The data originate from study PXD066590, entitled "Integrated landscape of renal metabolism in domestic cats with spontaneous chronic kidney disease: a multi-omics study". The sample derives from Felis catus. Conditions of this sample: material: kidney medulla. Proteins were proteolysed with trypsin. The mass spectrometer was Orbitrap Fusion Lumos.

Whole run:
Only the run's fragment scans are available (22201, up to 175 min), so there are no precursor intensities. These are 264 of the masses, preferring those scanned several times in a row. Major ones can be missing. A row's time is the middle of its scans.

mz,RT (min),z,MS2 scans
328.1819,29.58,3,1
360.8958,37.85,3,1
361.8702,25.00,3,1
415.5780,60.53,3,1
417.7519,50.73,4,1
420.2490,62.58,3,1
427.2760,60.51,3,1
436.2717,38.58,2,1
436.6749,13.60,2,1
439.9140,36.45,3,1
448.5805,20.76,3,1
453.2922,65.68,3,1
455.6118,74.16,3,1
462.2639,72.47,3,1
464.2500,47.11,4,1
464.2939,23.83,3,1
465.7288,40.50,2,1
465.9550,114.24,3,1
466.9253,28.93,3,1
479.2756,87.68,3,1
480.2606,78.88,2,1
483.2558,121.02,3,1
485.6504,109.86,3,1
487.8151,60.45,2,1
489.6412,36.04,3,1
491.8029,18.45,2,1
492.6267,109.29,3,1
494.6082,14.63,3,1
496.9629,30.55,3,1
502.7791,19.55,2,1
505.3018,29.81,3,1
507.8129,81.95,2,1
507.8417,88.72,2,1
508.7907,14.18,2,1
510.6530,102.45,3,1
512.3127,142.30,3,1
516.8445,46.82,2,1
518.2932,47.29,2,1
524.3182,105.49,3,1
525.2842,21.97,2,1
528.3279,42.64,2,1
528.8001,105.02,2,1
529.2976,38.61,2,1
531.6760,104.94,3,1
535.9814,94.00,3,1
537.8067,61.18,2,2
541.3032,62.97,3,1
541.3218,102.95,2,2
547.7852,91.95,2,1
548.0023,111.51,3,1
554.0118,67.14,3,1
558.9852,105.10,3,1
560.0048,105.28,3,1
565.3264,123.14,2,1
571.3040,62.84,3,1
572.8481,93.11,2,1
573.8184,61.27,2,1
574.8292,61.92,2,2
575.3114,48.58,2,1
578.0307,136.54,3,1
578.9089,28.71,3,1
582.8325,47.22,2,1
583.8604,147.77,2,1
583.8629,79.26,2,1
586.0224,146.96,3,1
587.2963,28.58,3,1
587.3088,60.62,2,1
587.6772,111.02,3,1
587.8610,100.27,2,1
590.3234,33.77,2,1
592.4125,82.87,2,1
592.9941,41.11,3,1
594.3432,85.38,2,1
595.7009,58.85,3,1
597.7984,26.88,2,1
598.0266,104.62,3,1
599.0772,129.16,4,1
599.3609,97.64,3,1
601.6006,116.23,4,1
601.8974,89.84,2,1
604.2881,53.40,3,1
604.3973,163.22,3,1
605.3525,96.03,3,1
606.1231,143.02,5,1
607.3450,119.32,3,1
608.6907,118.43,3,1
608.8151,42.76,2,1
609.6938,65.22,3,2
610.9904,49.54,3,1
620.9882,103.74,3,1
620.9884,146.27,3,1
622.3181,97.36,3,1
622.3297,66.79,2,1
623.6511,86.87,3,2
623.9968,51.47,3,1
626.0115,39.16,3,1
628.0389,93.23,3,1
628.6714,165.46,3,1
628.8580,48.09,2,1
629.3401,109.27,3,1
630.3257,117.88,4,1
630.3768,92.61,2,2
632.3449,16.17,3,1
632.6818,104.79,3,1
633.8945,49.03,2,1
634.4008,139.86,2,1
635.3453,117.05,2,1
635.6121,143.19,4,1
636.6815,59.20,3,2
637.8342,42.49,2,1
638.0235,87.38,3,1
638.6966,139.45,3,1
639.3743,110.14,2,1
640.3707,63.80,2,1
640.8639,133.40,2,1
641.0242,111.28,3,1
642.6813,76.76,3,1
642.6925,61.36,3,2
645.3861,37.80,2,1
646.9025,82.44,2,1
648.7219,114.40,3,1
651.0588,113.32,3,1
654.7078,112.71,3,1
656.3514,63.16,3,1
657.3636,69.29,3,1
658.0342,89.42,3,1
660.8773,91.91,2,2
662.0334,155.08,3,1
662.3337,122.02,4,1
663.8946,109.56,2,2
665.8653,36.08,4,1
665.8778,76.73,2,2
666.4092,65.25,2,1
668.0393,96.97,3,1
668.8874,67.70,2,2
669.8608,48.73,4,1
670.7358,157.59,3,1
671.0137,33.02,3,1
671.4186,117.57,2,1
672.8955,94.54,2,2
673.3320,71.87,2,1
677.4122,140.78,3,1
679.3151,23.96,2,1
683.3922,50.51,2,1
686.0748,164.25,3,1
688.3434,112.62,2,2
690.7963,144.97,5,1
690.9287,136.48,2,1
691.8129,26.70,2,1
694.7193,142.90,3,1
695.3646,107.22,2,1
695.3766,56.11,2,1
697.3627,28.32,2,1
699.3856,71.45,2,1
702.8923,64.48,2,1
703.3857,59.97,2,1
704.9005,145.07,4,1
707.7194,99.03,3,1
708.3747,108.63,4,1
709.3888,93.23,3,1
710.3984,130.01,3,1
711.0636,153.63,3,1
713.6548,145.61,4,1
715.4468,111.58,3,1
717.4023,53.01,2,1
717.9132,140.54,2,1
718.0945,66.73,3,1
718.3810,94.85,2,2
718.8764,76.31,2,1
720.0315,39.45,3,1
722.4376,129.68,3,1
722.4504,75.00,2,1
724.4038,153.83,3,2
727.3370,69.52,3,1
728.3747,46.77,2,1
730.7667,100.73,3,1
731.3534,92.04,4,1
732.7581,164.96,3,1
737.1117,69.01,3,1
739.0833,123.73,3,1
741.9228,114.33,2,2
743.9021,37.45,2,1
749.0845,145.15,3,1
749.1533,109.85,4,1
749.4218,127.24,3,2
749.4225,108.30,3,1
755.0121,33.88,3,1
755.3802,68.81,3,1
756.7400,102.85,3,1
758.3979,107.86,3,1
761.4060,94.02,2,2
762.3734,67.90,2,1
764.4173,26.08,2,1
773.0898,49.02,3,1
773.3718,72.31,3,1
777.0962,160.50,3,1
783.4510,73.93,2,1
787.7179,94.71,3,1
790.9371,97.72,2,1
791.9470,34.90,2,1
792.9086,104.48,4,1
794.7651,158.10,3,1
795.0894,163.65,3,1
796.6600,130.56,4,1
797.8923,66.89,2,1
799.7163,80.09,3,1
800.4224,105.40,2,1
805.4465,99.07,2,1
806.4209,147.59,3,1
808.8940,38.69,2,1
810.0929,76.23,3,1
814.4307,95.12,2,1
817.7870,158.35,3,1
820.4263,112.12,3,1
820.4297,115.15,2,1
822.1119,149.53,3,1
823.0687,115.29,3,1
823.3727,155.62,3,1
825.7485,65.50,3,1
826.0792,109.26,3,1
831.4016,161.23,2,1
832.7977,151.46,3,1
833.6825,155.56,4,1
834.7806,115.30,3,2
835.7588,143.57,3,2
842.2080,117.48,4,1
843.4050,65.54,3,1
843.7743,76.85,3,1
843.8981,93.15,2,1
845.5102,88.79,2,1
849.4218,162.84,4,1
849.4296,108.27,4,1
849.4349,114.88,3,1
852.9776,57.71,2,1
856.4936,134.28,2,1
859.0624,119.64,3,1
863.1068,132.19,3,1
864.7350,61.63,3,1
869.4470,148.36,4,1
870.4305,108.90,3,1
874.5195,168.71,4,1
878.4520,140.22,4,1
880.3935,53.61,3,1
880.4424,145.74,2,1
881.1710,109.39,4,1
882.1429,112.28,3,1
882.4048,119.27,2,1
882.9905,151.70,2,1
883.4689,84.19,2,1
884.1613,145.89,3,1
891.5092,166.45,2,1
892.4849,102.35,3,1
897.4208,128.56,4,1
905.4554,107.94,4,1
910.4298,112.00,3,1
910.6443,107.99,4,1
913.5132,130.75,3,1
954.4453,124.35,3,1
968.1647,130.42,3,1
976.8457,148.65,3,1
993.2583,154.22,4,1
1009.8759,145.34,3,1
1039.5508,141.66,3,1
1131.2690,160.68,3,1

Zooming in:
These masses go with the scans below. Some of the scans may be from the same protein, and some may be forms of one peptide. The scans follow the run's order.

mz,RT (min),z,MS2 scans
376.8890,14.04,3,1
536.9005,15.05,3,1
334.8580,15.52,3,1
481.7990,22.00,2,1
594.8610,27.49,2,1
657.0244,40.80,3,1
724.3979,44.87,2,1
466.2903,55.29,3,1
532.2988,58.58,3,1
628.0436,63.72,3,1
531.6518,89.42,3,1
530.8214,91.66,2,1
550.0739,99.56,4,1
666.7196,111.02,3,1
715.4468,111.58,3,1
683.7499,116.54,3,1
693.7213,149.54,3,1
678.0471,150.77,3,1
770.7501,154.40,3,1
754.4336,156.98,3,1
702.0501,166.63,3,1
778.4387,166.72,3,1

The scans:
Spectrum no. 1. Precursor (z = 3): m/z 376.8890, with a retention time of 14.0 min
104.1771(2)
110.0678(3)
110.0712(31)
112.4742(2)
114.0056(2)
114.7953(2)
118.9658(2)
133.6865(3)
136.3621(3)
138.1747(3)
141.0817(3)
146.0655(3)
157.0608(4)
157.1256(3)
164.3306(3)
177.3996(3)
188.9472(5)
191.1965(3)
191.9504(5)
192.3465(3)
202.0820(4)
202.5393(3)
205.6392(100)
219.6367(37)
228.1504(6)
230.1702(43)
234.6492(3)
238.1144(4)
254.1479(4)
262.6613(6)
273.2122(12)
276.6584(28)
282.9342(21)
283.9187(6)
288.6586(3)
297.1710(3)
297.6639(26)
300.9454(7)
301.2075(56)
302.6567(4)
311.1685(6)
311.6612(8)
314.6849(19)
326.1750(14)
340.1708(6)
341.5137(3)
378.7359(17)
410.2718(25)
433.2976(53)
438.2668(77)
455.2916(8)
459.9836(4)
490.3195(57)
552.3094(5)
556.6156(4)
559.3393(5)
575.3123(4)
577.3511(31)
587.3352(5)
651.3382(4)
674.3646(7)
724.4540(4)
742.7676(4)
Candidates:
- [TMT6plex]-AHNSGGK[TMT6plex], 0.95
Source protein: Peroxiredoxin-5 (A0ABI7YRC6)
Marked peaks:
y2	433.2976
y3	490.3195
y4	577.3511
b1	301.2075
b2	438.2668
b2++	219.6367
b3	552.3094
b3++	276.6584
y4-H2O	559.3393
y5-NH3	674.3646
b4-H2O++	311.1685
b4-NH3++	311.6612
b5-NH3++	340.1708
a1	273.2122
a2	410.2718
int NS	202.0820
imm. H	110.0712
tag ion	230.1702

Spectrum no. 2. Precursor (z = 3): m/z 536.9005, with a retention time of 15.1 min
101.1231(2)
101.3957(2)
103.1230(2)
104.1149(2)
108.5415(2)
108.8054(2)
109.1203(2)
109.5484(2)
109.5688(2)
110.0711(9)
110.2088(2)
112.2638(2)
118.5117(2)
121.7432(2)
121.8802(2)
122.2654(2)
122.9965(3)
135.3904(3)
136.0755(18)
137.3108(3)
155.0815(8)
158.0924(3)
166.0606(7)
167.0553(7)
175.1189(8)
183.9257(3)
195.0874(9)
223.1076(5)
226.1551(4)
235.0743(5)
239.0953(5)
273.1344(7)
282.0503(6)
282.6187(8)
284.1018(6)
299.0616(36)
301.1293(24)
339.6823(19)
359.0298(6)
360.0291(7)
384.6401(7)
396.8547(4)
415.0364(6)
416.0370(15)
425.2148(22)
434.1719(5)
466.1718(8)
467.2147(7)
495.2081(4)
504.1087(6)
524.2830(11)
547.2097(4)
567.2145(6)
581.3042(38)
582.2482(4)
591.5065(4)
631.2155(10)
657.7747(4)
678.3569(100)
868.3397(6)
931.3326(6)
Candidates:
- YHGHSM[Oxidation]SDPGVSYR, 0.99
Source protein: Pyruvate dehydrogenase E1 component subunit alpha (PDHA1, A0ABI7VXP2)
Marked peaks:
y1	175.1189
y3	425.2148
y4	524.2830
y5	581.3042
y6	678.3569
y6++	339.6823
b2	301.1293
b4	495.2081
b8	931.3326
b8++	466.1718
y1-NH3	158.0924
b5-H2O++	282.6187
a2	273.1344
a4	467.2147
int PG	155.0815
int HG	195.0874
int SM[Oxidation]	235.0743
imm. H	110.0711
imm. Y	136.0755

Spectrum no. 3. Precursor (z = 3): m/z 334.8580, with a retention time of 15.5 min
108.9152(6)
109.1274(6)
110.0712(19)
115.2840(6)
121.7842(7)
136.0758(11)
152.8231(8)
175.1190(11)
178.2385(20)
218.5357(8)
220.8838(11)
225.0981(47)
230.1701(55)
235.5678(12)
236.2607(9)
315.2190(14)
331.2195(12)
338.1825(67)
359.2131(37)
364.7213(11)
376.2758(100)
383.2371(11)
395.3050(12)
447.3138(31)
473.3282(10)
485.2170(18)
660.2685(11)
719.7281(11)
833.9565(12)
Candidates:
- SHIM[Oxidation]AAK[TMT6plex], 0.99
Source protein: T-complex protein 1 subunit epsilon (CCT5, A0ABI7YZ56)
Marked peaks:
y1	376.2758
y2	447.3138
b2	225.0981
b3	338.1825
b4	485.2170
imm. H	110.0712
tag ion	230.1701

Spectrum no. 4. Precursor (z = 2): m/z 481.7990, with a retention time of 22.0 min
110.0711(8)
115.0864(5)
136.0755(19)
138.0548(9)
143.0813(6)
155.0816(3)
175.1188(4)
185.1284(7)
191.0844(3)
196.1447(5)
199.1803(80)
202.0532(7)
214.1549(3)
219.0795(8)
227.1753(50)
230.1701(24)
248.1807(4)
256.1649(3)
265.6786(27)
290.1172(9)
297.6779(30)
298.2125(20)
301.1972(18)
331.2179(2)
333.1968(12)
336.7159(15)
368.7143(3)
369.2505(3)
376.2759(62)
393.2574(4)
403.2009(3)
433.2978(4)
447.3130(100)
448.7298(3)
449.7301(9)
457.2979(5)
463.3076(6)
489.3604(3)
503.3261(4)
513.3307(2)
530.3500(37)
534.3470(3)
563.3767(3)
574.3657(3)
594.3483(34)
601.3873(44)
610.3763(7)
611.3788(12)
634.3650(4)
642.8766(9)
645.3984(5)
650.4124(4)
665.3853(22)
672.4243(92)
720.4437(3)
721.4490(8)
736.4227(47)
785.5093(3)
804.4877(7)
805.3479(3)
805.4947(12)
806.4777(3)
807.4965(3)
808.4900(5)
Candidates:
- IIAAM[Oxidation]AK[TMT6plex], 0.98
Source protein: Enoyl-CoA hydratase, mitochondrial (A0ABI7X9J1)
Marked peaks:
y1	376.2759
y2	447.3130
y3	594.3483
y4	665.3853
y4++	333.1968
y5	736.4227
y5++	368.7143
b2	227.1753
b3	298.2125
b4	369.2505
y3-CH4SO	530.3500
y4-CH4SO	601.3873
y4-CH4SO++	301.1972
y5-CH4SO	672.4243
y5-CH4SO++	336.7159
y6-CH4SO	785.5093
a2	199.1803
int AA-CO	115.0864
int AA	143.0813
int IA	185.1284
int AM[Oxidation]-CO	191.0844
int AM[Oxidation]	219.0795
int IAA	256.1649
int AAM[Oxidation]	290.1172
int IAAM[Oxidation]	403.2009
tag ion	230.1701

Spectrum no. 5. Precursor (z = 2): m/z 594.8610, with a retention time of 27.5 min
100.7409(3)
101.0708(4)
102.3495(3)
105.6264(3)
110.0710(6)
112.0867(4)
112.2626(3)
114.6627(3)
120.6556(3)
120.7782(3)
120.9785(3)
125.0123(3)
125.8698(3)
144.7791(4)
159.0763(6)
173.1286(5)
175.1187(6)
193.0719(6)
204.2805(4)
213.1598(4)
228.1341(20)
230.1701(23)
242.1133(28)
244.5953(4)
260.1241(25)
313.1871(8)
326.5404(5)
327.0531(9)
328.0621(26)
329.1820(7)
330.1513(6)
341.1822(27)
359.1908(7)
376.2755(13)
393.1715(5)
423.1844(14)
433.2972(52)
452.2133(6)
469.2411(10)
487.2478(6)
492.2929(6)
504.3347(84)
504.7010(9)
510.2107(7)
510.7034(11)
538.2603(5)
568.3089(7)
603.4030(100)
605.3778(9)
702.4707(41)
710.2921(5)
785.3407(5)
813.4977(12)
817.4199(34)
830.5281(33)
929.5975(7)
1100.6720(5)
Candidates:
- SATVQVVAGK[TMT6plex], 0.99
Source protein: Cystatin kininogen-type domain-containing protein (KNG1, A0ABI7ZEX4)
Marked peaks:
y1	376.2755
y2	433.2972
y3	504.3347
y4	603.4030
y5	702.4707
y6	830.5281
y7	929.5975
b2	159.0763
b3	260.1241
b4	359.1908
b5	487.2478
y6-NH3	813.4977
b3-H2O	242.1133
b4-H2O	341.1822
b5-H2O	469.2411
b6-H2O	568.3089
int VQ	228.1341
int TVQ	329.1820
imm. Q	101.0708
tag ion	230.1701

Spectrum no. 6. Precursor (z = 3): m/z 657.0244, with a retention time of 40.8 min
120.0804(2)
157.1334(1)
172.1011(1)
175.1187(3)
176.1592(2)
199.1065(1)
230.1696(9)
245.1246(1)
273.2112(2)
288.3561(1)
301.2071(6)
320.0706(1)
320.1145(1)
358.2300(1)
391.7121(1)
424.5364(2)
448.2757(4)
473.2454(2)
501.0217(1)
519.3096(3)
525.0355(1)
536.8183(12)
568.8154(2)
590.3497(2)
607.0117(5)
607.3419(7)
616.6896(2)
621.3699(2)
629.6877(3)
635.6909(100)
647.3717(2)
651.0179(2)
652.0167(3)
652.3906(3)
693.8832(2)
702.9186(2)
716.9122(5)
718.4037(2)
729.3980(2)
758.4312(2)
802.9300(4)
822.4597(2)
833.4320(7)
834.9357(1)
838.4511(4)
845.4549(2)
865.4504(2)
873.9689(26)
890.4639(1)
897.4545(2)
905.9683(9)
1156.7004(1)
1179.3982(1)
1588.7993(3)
Candidates:
- [TMT6plex]-AFAAGADIK[TMT6plex]EM[Oxidation]QSR, 0.99
Source protein: Enoyl-CoA hydratase, mitochondrial (A0ABI7X9J1)
Marked peaks:
y1	175.1187
y7++	568.8154
y13++	834.9357
b1	301.2071
b2	448.2757
b3	519.3096
b4	590.3497
b5	647.3717
b6	718.4037
b7	833.4320
b9++	652.3906
b10++	716.9122
y2-NH3	245.1246
y4-CH4SO	473.2454
y7-CH4SO++	536.8183
y13-CH4SO++	802.9300
b12-H2O++	845.4549
a1	273.2112
prec-CH4SO+++	635.6909
prec-H2O+++	651.0179
imm. F	120.0804
tag ion	230.1696

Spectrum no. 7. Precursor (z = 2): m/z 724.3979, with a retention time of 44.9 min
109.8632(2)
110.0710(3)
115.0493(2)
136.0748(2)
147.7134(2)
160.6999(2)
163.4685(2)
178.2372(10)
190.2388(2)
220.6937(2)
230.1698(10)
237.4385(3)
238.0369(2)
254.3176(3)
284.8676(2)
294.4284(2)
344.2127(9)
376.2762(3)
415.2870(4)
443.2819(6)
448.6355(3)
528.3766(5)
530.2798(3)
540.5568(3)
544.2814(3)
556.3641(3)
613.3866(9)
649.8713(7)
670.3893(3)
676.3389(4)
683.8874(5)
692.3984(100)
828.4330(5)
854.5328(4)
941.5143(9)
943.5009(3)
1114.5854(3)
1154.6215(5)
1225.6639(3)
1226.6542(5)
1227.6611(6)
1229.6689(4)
Candidates:
- [TMT6plex]-NVIGLQM[Oxidation]GTNR, 0.99
Source protein: Transgelin (TAGLN2, A0ABI7XMM5)
Marked peaks:
b1	344.2127
b2	443.2819
b3	556.3641
b4	613.3866
b6	854.5328
y8-CH4SO	828.4330
y9-CH4SO	941.5143
y10-NH3++	544.2814
a2	415.2870
prec-CH4SO++	692.3984
tag ion	230.1698

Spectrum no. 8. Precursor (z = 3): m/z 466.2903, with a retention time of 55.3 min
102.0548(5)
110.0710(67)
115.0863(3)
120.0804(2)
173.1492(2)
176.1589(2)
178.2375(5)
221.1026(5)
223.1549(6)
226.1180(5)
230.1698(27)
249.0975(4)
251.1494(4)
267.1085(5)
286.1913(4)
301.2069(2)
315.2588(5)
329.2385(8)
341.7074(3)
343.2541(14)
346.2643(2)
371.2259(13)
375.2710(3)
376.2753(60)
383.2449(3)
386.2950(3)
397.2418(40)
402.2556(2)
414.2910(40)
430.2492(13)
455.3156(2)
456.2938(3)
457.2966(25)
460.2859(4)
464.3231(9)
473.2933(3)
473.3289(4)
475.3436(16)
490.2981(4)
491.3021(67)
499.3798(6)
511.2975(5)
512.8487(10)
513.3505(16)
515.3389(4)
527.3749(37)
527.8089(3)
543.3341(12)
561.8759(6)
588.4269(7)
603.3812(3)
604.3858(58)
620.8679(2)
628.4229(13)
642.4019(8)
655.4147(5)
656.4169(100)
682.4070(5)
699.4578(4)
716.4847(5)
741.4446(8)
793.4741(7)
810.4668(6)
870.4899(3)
Candidates:
- [TMT6plex]-IAIEHLDK[TMT6plex], 0.99
Source protein: T-complex protein 1 subunit epsilon (CCT5, A0ABI7YZ56)
Marked peaks:
y1	376.2753
y2	491.3021
y3	604.3858
y4	741.4446
y4++	371.2259
y5	870.4899
y7++	527.8089
b1	343.2541
b2	414.2910
b3	527.3749
b4	656.4169
b5	793.4741
b5++	397.2418
b7++	511.2975
y2-H2O	473.2933
a1	315.2588
a2	386.2950
a3	499.3798
a4	628.4229
prec-H2O+++	460.2859
int HL-CO	223.1549
int EH-H2O	249.0975
int HL	251.1494
int EH	267.1085
imm. E	102.0548
imm. H	110.0710
tag ion	230.1698

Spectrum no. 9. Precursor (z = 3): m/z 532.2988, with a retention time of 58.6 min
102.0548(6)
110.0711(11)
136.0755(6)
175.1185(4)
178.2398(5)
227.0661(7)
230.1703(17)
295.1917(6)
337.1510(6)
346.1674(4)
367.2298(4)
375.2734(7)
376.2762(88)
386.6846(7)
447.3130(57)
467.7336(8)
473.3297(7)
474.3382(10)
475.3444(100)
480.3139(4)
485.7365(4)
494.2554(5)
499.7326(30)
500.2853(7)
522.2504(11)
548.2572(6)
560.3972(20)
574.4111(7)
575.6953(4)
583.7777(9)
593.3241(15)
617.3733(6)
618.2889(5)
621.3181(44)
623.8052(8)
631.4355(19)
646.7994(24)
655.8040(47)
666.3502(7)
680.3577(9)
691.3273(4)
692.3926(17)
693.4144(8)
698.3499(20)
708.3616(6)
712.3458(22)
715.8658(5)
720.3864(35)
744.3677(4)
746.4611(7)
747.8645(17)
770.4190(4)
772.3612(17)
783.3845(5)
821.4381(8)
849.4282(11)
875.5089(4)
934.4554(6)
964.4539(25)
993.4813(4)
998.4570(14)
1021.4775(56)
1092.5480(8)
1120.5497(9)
Candidates:
- RFSMVVEDGVVK[TMT6plex], 0.99
Source protein: Peroxiredoxin-5 (A0ABI7YRC6)
Marked peaks:
y1	376.2762
y2	475.3444
y3	574.4111
y4	631.4355
y5	746.4611
y6	875.5089
b4	522.2504
b5	621.3181
b6	720.3864
b7	849.4282
b8	964.4539
b9	1021.4775
b10	1120.5497
a4	494.2554
a5	593.3241
a6	692.3926
a7	821.4381
a9	993.4813
a10	1092.5480
imm. E	102.0548
tag ion	230.1703

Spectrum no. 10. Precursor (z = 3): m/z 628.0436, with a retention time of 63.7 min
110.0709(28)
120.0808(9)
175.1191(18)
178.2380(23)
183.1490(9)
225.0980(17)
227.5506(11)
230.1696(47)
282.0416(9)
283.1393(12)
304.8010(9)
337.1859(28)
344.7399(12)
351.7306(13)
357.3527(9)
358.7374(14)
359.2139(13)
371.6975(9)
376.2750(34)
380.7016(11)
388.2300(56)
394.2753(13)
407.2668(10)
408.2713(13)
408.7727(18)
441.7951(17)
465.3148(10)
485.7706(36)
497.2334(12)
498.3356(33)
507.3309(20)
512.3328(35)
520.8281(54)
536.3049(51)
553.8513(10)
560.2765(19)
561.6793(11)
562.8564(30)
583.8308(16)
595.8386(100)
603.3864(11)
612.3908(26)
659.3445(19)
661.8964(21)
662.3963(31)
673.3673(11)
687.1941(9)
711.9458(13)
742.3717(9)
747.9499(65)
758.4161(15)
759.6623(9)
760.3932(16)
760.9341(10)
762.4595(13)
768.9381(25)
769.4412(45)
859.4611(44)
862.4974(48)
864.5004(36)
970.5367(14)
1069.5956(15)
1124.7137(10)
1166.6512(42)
Candidates:
- [TMT6plex]-EK[TMT6plex]PPITVVGDVGGR, 0.99
Source protein: Phosphoribosyl pyrophosphate synthetase associated protein 1 (PRPSAP1, A0ABI7Y9D8)
Marked peaks:
y1	175.1191
y4	388.2300
y6	560.2765
y7	659.3445
y8	758.4161
y9	859.4611
y11	1069.5956
y12	1166.6512
y12++	583.8308
y13++	762.4595
b1	359.2139
b2++	358.7374
b3++	407.2668
b5++	512.3328
b6	1124.7137
b6++	562.8564
b7++	612.3908
b10++	747.9499
b6-H2O++	553.8513
b7-H2O++	603.3864
tag ion	230.1696

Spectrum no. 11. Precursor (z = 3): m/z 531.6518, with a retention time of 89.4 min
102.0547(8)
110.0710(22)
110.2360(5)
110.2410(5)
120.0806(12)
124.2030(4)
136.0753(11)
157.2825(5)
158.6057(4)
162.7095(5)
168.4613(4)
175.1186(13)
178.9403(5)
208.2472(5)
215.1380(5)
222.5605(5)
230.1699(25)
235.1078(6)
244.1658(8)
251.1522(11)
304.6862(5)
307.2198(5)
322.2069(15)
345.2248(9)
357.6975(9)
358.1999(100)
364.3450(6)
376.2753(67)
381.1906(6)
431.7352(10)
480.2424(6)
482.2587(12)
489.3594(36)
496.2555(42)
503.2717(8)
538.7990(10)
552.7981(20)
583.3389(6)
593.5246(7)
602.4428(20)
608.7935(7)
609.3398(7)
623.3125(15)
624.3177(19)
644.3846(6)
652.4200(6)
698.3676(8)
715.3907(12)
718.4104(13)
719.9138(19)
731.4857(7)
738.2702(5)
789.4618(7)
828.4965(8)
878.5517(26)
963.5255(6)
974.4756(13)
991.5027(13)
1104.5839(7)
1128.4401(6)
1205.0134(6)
Candidates:
- [TMT6plex]-RDVDFELIK[TMT6plex], 0.99
Source protein: T-complex protein 1 subunit epsilon (CCT5, A0ABI7YZ56)
Marked peaks:
y1	376.2753
y2	489.3594
y3	602.4428
y4	731.4857
y5	878.5517
b2++	251.1522
b4	715.3907
b4++	358.1999
b5++	431.7352
b6	991.5027
b6++	496.2555
b7	1104.5839
b7++	552.7981
b8++	609.3398
b3-NH3	583.3389
b4-NH3	698.3676
b6-NH3	974.4756
imm. E	102.0547
imm. F	120.0806
tag ion	230.1699

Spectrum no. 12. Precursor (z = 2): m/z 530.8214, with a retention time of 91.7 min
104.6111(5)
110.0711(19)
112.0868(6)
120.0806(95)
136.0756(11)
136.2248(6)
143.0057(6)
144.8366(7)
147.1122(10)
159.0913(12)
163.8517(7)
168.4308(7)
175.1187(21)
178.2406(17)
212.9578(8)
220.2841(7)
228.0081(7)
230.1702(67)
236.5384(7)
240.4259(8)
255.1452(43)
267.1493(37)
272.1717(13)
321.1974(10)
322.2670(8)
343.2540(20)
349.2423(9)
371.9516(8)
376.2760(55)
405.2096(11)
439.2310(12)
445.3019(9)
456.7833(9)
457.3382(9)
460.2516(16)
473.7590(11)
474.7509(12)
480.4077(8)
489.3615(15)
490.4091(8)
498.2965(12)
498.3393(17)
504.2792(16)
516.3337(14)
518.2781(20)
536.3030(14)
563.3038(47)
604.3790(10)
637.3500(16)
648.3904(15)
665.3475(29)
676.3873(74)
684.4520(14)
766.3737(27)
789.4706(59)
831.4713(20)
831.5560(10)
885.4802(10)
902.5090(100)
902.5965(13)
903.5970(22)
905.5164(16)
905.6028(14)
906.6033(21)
Candidates: unassigned

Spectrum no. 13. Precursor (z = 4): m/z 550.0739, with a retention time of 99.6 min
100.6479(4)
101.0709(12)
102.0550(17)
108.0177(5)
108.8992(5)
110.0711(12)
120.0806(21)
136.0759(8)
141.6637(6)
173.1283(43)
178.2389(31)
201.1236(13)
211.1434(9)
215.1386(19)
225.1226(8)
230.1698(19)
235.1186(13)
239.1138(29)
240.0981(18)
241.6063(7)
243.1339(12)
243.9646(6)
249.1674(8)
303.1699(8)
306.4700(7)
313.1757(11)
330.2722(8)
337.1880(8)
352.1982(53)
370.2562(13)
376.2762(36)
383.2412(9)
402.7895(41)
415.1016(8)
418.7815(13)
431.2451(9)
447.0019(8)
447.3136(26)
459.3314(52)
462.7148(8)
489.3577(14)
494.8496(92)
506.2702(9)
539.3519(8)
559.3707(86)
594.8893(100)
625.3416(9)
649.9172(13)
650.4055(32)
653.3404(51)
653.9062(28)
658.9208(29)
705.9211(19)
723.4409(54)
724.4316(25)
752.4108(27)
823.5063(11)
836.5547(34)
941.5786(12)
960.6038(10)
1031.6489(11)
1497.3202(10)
Candidates:
- THLPGFVEQAEALK[TMT6plex]AK[TMT6plex], 0.99
Source protein: Peroxiredoxin-5 (A0ABI7YRC6)
Marked peaks:
y1	376.2762
y2	447.3136
y3++	402.7895
y4++	459.3314
y5++	494.8496
y6++	559.3707
y7++	594.8893
y8++	658.9208
y9++	723.4409
b2	239.1138
b3	352.1982
b5	506.2702
b6	653.3404
b7	752.4108
y8-H2O++	649.9172
y8-NH3++	650.4055
b4-H2O	431.2451
a6	625.3416
int LP	211.1434
imm. Q	101.0709
imm. E	102.0550
imm. H	110.0711
imm. F	120.0806
tag ion	230.1698

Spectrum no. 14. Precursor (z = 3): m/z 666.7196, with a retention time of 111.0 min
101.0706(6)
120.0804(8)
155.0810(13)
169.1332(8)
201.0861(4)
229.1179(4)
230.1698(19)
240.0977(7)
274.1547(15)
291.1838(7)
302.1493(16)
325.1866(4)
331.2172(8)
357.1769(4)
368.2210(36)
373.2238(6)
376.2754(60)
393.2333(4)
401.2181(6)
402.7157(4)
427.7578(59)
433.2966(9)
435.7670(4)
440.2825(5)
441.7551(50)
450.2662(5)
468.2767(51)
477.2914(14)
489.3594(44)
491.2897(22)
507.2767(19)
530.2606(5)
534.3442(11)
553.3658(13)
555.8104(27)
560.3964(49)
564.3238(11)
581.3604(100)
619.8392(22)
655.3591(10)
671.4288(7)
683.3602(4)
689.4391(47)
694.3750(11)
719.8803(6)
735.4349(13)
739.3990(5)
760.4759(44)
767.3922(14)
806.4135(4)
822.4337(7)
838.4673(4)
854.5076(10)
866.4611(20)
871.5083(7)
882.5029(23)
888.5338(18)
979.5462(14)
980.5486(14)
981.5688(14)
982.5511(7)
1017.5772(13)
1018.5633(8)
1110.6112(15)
Candidates:
- [TMT6plex]-THLPGFVEQAEALK[TMT6plex], 0.99
Source protein: Peroxiredoxin-5 (A0ABI7YRC6)
Marked peaks:
y1	376.2754
y2	489.3594
y3	560.3964
y4	689.4391
y5	760.4759
y6	888.5338
y7	1017.5772
b1	331.2172
b2	468.2767
b3	581.3604
b3++	291.1838
b5	735.4349
b5++	368.2210
b6	882.5029
b6++	441.7551
b7	981.5688
b7++	491.2897
b8	1110.6112
b8++	555.8104
b9++	619.8392
b10++	655.3591
b11++	719.8803
y4-H2O	671.4288
y6-NH3	871.5083
y6-H2O++	435.7670
b2-H2O	450.2662
a2	440.2825
a3	553.3658
a6	854.5076
int PG	155.0810
int AE	201.0861
int VE	229.1179
int PGF	302.1493
int VEQ	357.1769
int PGFV	401.2181
int PGFVE	530.2606
imm. Q	101.0706
imm. F	120.0804
tag ion	230.1698
Probable co-eluting peptide: [TMT6plex]-YNPYVLPVQC[Carbamidomethyl]TGK[TMT6plex] (3+), giving y2 433.2966, b2 507.2767, y3 534.3442, y4 694.3750, b4 767.3922, y5 822.4337, b5 866.4611, b6 979.5462

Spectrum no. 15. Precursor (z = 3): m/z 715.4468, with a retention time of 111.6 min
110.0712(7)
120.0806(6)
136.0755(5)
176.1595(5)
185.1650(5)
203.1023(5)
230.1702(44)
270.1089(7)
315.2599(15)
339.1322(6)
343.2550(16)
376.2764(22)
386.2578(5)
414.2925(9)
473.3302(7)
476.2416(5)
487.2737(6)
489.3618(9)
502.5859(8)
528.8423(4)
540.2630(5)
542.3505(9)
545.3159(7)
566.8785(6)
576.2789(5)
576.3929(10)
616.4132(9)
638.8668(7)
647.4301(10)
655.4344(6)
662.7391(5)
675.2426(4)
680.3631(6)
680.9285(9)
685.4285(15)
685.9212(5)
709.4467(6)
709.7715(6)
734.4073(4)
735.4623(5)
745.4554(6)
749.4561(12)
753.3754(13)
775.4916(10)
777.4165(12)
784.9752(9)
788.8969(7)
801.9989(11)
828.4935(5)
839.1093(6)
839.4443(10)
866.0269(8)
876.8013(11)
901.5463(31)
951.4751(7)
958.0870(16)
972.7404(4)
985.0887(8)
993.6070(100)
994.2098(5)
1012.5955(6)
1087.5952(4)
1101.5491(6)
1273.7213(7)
Candidates:
- [TMT6plex]-IAQLEEVK[TMT6plex]QASIK[TMT6plex], 0.99
Source protein: ATP synthase subunit b (ATP5PB, A0ABI7Z181)
Marked peaks:
y1	376.2764
y2	489.3618
y3	576.3929
y4	647.4301
y5	775.4916
y6++	566.8785
y7++	616.4132
y8++	680.9285
y9++	745.4554
y10++	801.9989
y11++	866.0269
y12++	901.5463
b1	343.2550
b2	414.2925
b3	542.3505
b4	655.4344
b7	1012.5955
b8++	685.4285
b9++	749.4561
b10++	784.9752
b11++	828.4935
a1	315.2599
prec-H2O+++	709.4467
prec-NH3+++	709.7715
tag ion	230.1702

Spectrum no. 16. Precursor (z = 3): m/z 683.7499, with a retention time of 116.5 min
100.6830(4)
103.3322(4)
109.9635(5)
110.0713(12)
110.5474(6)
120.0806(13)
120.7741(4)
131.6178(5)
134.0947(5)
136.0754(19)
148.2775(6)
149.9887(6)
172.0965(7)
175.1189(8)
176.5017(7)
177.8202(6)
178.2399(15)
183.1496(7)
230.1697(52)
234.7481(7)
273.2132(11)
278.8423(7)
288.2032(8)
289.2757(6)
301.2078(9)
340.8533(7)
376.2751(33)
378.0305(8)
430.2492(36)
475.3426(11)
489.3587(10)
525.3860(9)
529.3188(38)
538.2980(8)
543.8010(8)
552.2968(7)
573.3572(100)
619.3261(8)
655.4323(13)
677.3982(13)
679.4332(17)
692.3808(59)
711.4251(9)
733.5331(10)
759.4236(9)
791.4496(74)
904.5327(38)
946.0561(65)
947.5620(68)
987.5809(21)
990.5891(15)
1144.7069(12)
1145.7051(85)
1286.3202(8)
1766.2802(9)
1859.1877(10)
Candidates:
- [TMT6plex]-AEVYVIPWEK[TMT6plex]K[TMT6plex], 0.99
Source protein: Cystatin kininogen-type domain-containing protein (KNG1, A0ABI7ZEX4)
Marked peaks:
y1	376.2751
y2	733.5331
y5	1145.7051
y5++	573.3572
y7++	679.4332
b1	301.2078
b2	430.2492
b3	529.3188
b4	692.3808
b5	791.4496
b6	904.5327
a1	273.2132
imm. Y	136.0754
tag ion	230.1697

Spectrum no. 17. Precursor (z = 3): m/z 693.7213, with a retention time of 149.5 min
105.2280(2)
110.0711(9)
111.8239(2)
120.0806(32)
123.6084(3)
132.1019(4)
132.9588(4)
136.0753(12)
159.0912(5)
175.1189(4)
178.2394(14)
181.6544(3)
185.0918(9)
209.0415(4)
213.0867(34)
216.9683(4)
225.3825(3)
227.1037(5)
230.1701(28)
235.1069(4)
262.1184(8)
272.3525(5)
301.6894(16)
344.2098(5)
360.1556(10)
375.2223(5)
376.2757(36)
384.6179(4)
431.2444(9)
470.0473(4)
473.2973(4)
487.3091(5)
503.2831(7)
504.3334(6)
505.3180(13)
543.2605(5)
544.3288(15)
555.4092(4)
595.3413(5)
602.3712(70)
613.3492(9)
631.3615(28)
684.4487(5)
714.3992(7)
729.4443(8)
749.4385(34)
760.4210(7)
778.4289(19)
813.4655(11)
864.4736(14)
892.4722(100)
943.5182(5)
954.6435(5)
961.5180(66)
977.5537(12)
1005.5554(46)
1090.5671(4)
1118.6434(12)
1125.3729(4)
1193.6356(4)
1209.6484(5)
Candidates:
- [TMT6plex]-NSLSFNLIPDFPEK[TMT6plex], 0.99
Source protein: Cystatin kininogen-type domain-containing protein (KNG1, A0ABI7ZEX4)
Marked peaks:
y1	376.2757
y2	505.3180
y3	602.3712
y3++	301.6894
y4	749.4385
y4++	375.2223
y5	864.4736
y6	961.5180
b1	344.2098
b2	431.2444
b3	544.3288
b4	631.3615
b5	778.4289
b6	892.4722
b7	1005.5554
b8	1118.6434
y2-H2O	487.3091
b4-H2O	613.3492
b5-H2O	760.4210
int PD-CO	185.0918
int PD	213.0867
int PE	227.1037
int SF	235.1069
int FN	262.1184
int PDF	360.1556
imm. F	120.0806
tag ion	230.1701

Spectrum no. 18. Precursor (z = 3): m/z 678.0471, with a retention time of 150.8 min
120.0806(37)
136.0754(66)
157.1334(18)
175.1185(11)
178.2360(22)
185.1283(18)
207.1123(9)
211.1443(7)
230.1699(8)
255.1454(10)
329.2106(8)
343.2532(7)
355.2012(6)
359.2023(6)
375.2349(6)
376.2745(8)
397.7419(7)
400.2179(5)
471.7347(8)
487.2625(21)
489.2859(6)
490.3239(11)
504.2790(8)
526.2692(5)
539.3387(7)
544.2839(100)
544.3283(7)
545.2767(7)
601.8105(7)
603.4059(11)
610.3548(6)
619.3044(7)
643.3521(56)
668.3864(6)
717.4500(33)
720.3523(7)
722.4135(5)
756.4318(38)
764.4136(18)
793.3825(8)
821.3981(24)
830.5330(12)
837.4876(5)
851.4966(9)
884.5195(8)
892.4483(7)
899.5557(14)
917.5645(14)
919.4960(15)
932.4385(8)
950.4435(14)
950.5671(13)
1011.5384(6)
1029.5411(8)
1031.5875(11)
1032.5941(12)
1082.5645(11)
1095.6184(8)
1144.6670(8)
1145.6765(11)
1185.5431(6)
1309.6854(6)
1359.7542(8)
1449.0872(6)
Candidates:
- LANTPLIAGVYYIVGGASPR, 0.99
Source protein: N-acylethanolamine-hydrolyzing acid amidase (NAAA, A0ABI7X3P4)
Marked peaks:
y1	175.1185
y3	359.2023
y5	487.2625
y6	544.2839
y7	643.3521
y8	756.4318
y9	919.4960
y10	1082.5645
y13	1309.6854
b2	185.1283
b4	400.2179
b6	610.3548
b9	851.4966
b10	950.5671
y2-NH3	255.1454
y4-NH3++	207.1123
y6-H2O	526.2692
b11-H2O	1095.6184
a2	157.1334
int PL	211.1443
imm. Y	136.0754

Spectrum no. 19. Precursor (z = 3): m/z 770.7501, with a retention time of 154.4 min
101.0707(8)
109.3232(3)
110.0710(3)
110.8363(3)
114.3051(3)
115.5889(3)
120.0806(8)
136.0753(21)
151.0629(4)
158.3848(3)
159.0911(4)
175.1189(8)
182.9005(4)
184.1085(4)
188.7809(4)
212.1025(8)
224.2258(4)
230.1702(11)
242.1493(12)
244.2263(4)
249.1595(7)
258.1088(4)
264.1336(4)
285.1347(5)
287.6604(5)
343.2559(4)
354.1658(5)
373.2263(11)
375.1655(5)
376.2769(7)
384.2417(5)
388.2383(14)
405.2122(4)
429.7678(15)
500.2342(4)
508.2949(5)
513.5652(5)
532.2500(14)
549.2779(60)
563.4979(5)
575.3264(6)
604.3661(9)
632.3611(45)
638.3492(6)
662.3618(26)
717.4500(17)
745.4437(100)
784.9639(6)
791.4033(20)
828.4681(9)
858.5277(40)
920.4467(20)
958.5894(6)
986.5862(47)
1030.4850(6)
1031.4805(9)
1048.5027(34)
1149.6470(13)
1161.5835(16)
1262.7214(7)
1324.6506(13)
Candidates:
- [TMT6plex]-ASPFLLQYIQEEIPNYR, 0.99
Source protein: Phosphoribosyl pyrophosphate synthetase associated protein 1 (PRPSAP1, A0ABI7Y9D8)
Marked peaks:
y1	175.1189
y4	549.2779
y5	662.3618
y6	791.4033
y7	920.4467
y8	1048.5027
y9	1161.5835
y10	1324.6506
b2	388.2383
b4	632.3611
b5	745.4437
b6	858.5277
b7	986.5862
b8	1149.6470
y4-NH3	532.2500
y8-H2O	1030.4850
y8-NH3	1031.4805
a4	604.3661
a5	717.4500
a7	958.5894
int PN-CO	184.1085
int PN	212.1025
int LQ	242.1493
int QE	258.1088
int PNY	375.1655
int LQY	405.2122
int IQEE	500.2342
imm. Q	101.0707
imm. F	120.0806
imm. Y	136.0753
tag ion	230.1702

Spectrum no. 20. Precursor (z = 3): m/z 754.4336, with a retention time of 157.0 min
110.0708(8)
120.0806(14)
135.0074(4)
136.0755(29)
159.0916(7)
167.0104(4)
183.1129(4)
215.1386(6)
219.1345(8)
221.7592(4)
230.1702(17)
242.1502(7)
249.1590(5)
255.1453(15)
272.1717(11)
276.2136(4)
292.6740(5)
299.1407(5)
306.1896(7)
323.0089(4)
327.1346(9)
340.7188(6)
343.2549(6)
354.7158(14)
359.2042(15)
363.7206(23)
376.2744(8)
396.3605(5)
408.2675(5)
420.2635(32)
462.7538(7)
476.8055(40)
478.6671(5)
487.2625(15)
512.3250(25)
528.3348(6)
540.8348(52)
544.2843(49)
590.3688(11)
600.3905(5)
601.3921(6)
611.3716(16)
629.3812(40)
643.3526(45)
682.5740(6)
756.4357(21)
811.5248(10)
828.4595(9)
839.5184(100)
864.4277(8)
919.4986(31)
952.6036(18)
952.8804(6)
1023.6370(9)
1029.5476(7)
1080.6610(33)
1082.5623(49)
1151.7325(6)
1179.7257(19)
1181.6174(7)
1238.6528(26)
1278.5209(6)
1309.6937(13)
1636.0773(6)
Compared with scan 18, the neutral mass is about 229.16 Da heavier. The peaks in common include scan 18's y3, y5, y6, y7, y8, y9, y10 and y13. Shifted by that mass: scan 18's b4 to 629.3812, b6 to 839.5184, b9 to 1080.6610, b10 to 1179.7257.
Candidates:
- [TMT6plex]-LANTPLIAGVYYIVGGASPR, 0.99
Source protein: N-acylethanolamine-hydrolyzing acid amidase (NAAA, A0ABI7X3P4)
Marked peaks:
y2	272.1717
y3	359.2042
y5	487.2625
y6	544.2843
y7	643.3526
y8	756.4357
y9	919.4986
y10	1082.5623
y12	1238.6528
y13	1309.6937
b1	343.2549
b3	528.3348
b4	629.3812
b6	839.5184
b7	952.6036
b8	1023.6370
b9	1080.6610
b10	1179.7257
y2-NH3	255.1453
b4-H2O	611.3716
a6	811.5248
a10	1151.7325
int IAG	242.1502
int YY-CO	299.1407
int YY	327.1346
imm. Y	136.0755
tag ion	230.1702

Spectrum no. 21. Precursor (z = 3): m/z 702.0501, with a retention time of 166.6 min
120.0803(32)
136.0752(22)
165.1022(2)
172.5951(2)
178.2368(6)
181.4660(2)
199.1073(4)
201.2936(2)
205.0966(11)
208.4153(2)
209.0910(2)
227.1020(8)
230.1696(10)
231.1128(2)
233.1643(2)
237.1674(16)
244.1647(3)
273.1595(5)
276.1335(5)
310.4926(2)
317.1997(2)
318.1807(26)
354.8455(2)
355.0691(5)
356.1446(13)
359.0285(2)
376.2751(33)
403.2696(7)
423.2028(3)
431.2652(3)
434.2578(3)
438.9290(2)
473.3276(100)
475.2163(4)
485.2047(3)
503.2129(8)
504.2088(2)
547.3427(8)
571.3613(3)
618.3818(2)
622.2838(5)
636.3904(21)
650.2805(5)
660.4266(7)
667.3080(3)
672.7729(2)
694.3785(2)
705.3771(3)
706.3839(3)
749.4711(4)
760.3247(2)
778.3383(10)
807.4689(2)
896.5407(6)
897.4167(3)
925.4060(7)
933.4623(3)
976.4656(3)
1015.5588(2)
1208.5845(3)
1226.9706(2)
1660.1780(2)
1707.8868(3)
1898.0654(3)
Candidates:
- FGLIPEEFFQFLYPK[TMT6plex], 0.99
Source protein: ATP synthase subunit b (ATP5PB, A0ABI7Z181)
Marked peaks:
y1	376.2751
y2	473.3276
y2++	237.1674
y3	636.3904
y4	749.4711
y5	896.5407
b2	205.0966
b3	318.1807
b4	431.2652
b8	933.4623
y3-H2O	618.3818
a4	403.2696
int PE-CO	199.1073
int PE-H2O	209.0910
int PE	227.1020
int FQ	276.1335
int PEE	356.1446
int FFQ	423.2028
int PEEF	503.2129
int PEEFF	650.2805
int PEEFFQ	778.3383
imm. F	120.0803
imm. Y	136.0752
tag ion	230.1696

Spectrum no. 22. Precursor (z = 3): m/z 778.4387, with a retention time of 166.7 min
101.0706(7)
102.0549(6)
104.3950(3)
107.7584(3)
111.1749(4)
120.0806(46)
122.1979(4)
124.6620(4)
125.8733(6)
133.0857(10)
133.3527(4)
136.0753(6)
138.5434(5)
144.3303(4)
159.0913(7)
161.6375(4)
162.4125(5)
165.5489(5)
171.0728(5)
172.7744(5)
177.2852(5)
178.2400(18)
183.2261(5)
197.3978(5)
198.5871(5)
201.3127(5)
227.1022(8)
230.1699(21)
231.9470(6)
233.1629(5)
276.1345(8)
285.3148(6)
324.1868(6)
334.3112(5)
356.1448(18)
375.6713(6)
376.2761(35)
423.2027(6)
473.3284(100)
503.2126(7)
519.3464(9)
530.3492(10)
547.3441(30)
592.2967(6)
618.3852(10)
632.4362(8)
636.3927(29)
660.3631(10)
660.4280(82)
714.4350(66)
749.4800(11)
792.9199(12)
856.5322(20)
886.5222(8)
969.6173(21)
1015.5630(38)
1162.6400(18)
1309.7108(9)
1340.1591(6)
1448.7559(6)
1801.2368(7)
Compared with scan 21, this peptide measures about 229.17 Da heavier. Shared peaks include scan 21's y1, y2, y3 and y4. Shifted by that mass: that scan's b3 to 547.3441, b4 to 660.4280, b8 to 1162.6400.
Candidates:
- [TMT6plex]-FGLIPEEFFQFLYPK[TMT6plex], 0.99
Source protein: ATP synthase subunit b (ATP5PB, A0ABI7Z181)
Marked peaks:
y1	376.2761
y2	473.3284
y3	636.3927
y4	749.4800
b3	547.3441
b4	660.4280
b6	886.5222
b7	1015.5630
b8	1162.6400
b9	1309.7108
y3-H2O	618.3852
a3	519.3464
a4	632.4362
int PE	227.1022
int FQ	276.1345
int PEE	356.1448
int FFQ	423.2027
int PEEF	503.2126
imm. Q	101.0706
imm. E	102.0549
imm. F	120.0806
imm. Y	136.0753
tag ion	230.1699

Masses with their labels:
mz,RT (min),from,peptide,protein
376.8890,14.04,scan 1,[TMT6plex]-AHNSGGK[TMT6plex],Peroxiredoxin-5 (A0ABI7YRC6)
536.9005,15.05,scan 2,YHGHSM[Oxidation]SDPGVSYR,PDHA1
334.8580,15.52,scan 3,SHIM[Oxidation]AAK[TMT6plex],CCT5
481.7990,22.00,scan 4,IIAAM[Oxidation]AK[TMT6plex],"Enoyl-CoA hydratase, mitochondrial (A0ABI7X9J1)"
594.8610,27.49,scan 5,SATVQVVAGK[TMT6plex],KNG1
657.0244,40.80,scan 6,[TMT6plex]-AFAAGADIK[TMT6plex]EM[Oxidation]QSR,"Enoyl-CoA hydratase, mitochondrial (A0ABI7X9J1)"
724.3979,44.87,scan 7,[TMT6plex]-NVIGLQM[Oxidation]GTNR,TAGLN2
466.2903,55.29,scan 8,[TMT6plex]-IAIEHLDK[TMT6plex],CCT5
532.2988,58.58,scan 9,RFSMVVEDGVVK[TMT6plex],Peroxiredoxin-5 (A0ABI7YRC6)
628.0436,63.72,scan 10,[TMT6plex]-EK[TMT6plex]PPITVVGDVGGR,PRPSAP1
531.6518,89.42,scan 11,[TMT6plex]-RDVDFELIK[TMT6plex],CCT5
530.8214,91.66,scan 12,unknown,-
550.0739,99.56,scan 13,THLPGFVEQAEALK[TMT6plex]AK[TMT6plex],Peroxiredoxin-5 (A0ABI7YRC6)
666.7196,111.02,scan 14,[TMT6plex]-THLPGFVEQAEALK[TMT6plex],Peroxiredoxin-5 (A0ABI7YRC6)
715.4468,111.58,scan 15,[TMT6plex]-IAQLEEVK[TMT6plex]QASIK[TMT6plex],ATP5PB
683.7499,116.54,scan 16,[TMT6plex]-AEVYVIPWEK[TMT6plex]K[TMT6plex],KNG1
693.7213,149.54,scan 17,[TMT6plex]-NSLSFNLIPDFPEK[TMT6plex],KNG1
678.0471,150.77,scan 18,LANTPLIAGVYYIVGGASPR,NAAA
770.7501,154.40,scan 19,[TMT6plex]-ASPFLLQYIQEEIPNYR,PRPSAP1
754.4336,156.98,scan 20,[TMT6plex]-LANTPLIAGVYYIVGGASPR,NAAA
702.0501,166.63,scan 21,FGLIPEEFFQFLYPK[TMT6plex],ATP5PB
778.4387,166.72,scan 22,[TMT6plex]-FGLIPEEFFQFLYPK[TMT6plex],ATP5PB

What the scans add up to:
- Scans 1, 9, 13 and 14: 4 peptides of Peroxiredoxin-5 (A0ABI7YRC6). These scans cover residues 49-64, 86-92 and 126-137 of its 160 residues.
- Scans 3, 8 and 11: 3 peptides of T-complex protein 1 subunit epsilon (CCT5, A0ABI7YZ56). These scans cover residues 36-42, 143-150 and 202-210 of its 541 residues.
- Scans 4 and 6: 2 peptides of Enoyl-CoA hydratase, mitochondrial (A0ABI7X9J1). These scans cover residues 317-330 and 459-465 of its 514 residues.
- Scans 5, 16 and 17: 3 peptides of Cystatin kininogen-type domain-containing protein (KNG1, A0ABI7ZEX4). These scans cover residues 306-315, 353-363 and 596-609 of its 644 residues.
- Scans 10 and 19: 2 peptides of Phosphoribosyl pyrophosphate synthetase associated protein 1 (PRPSAP1, A0ABI7Y9D8). These scans cover residues 119-135 and 203-216 of its 322 residues.
- Scans 15, 21 and 22: 2 peptides of ATP synthase subunit b (ATP5PB, A0ABI7Z181). These scans cover residues 86-100 and 162-174 of its 286 residues.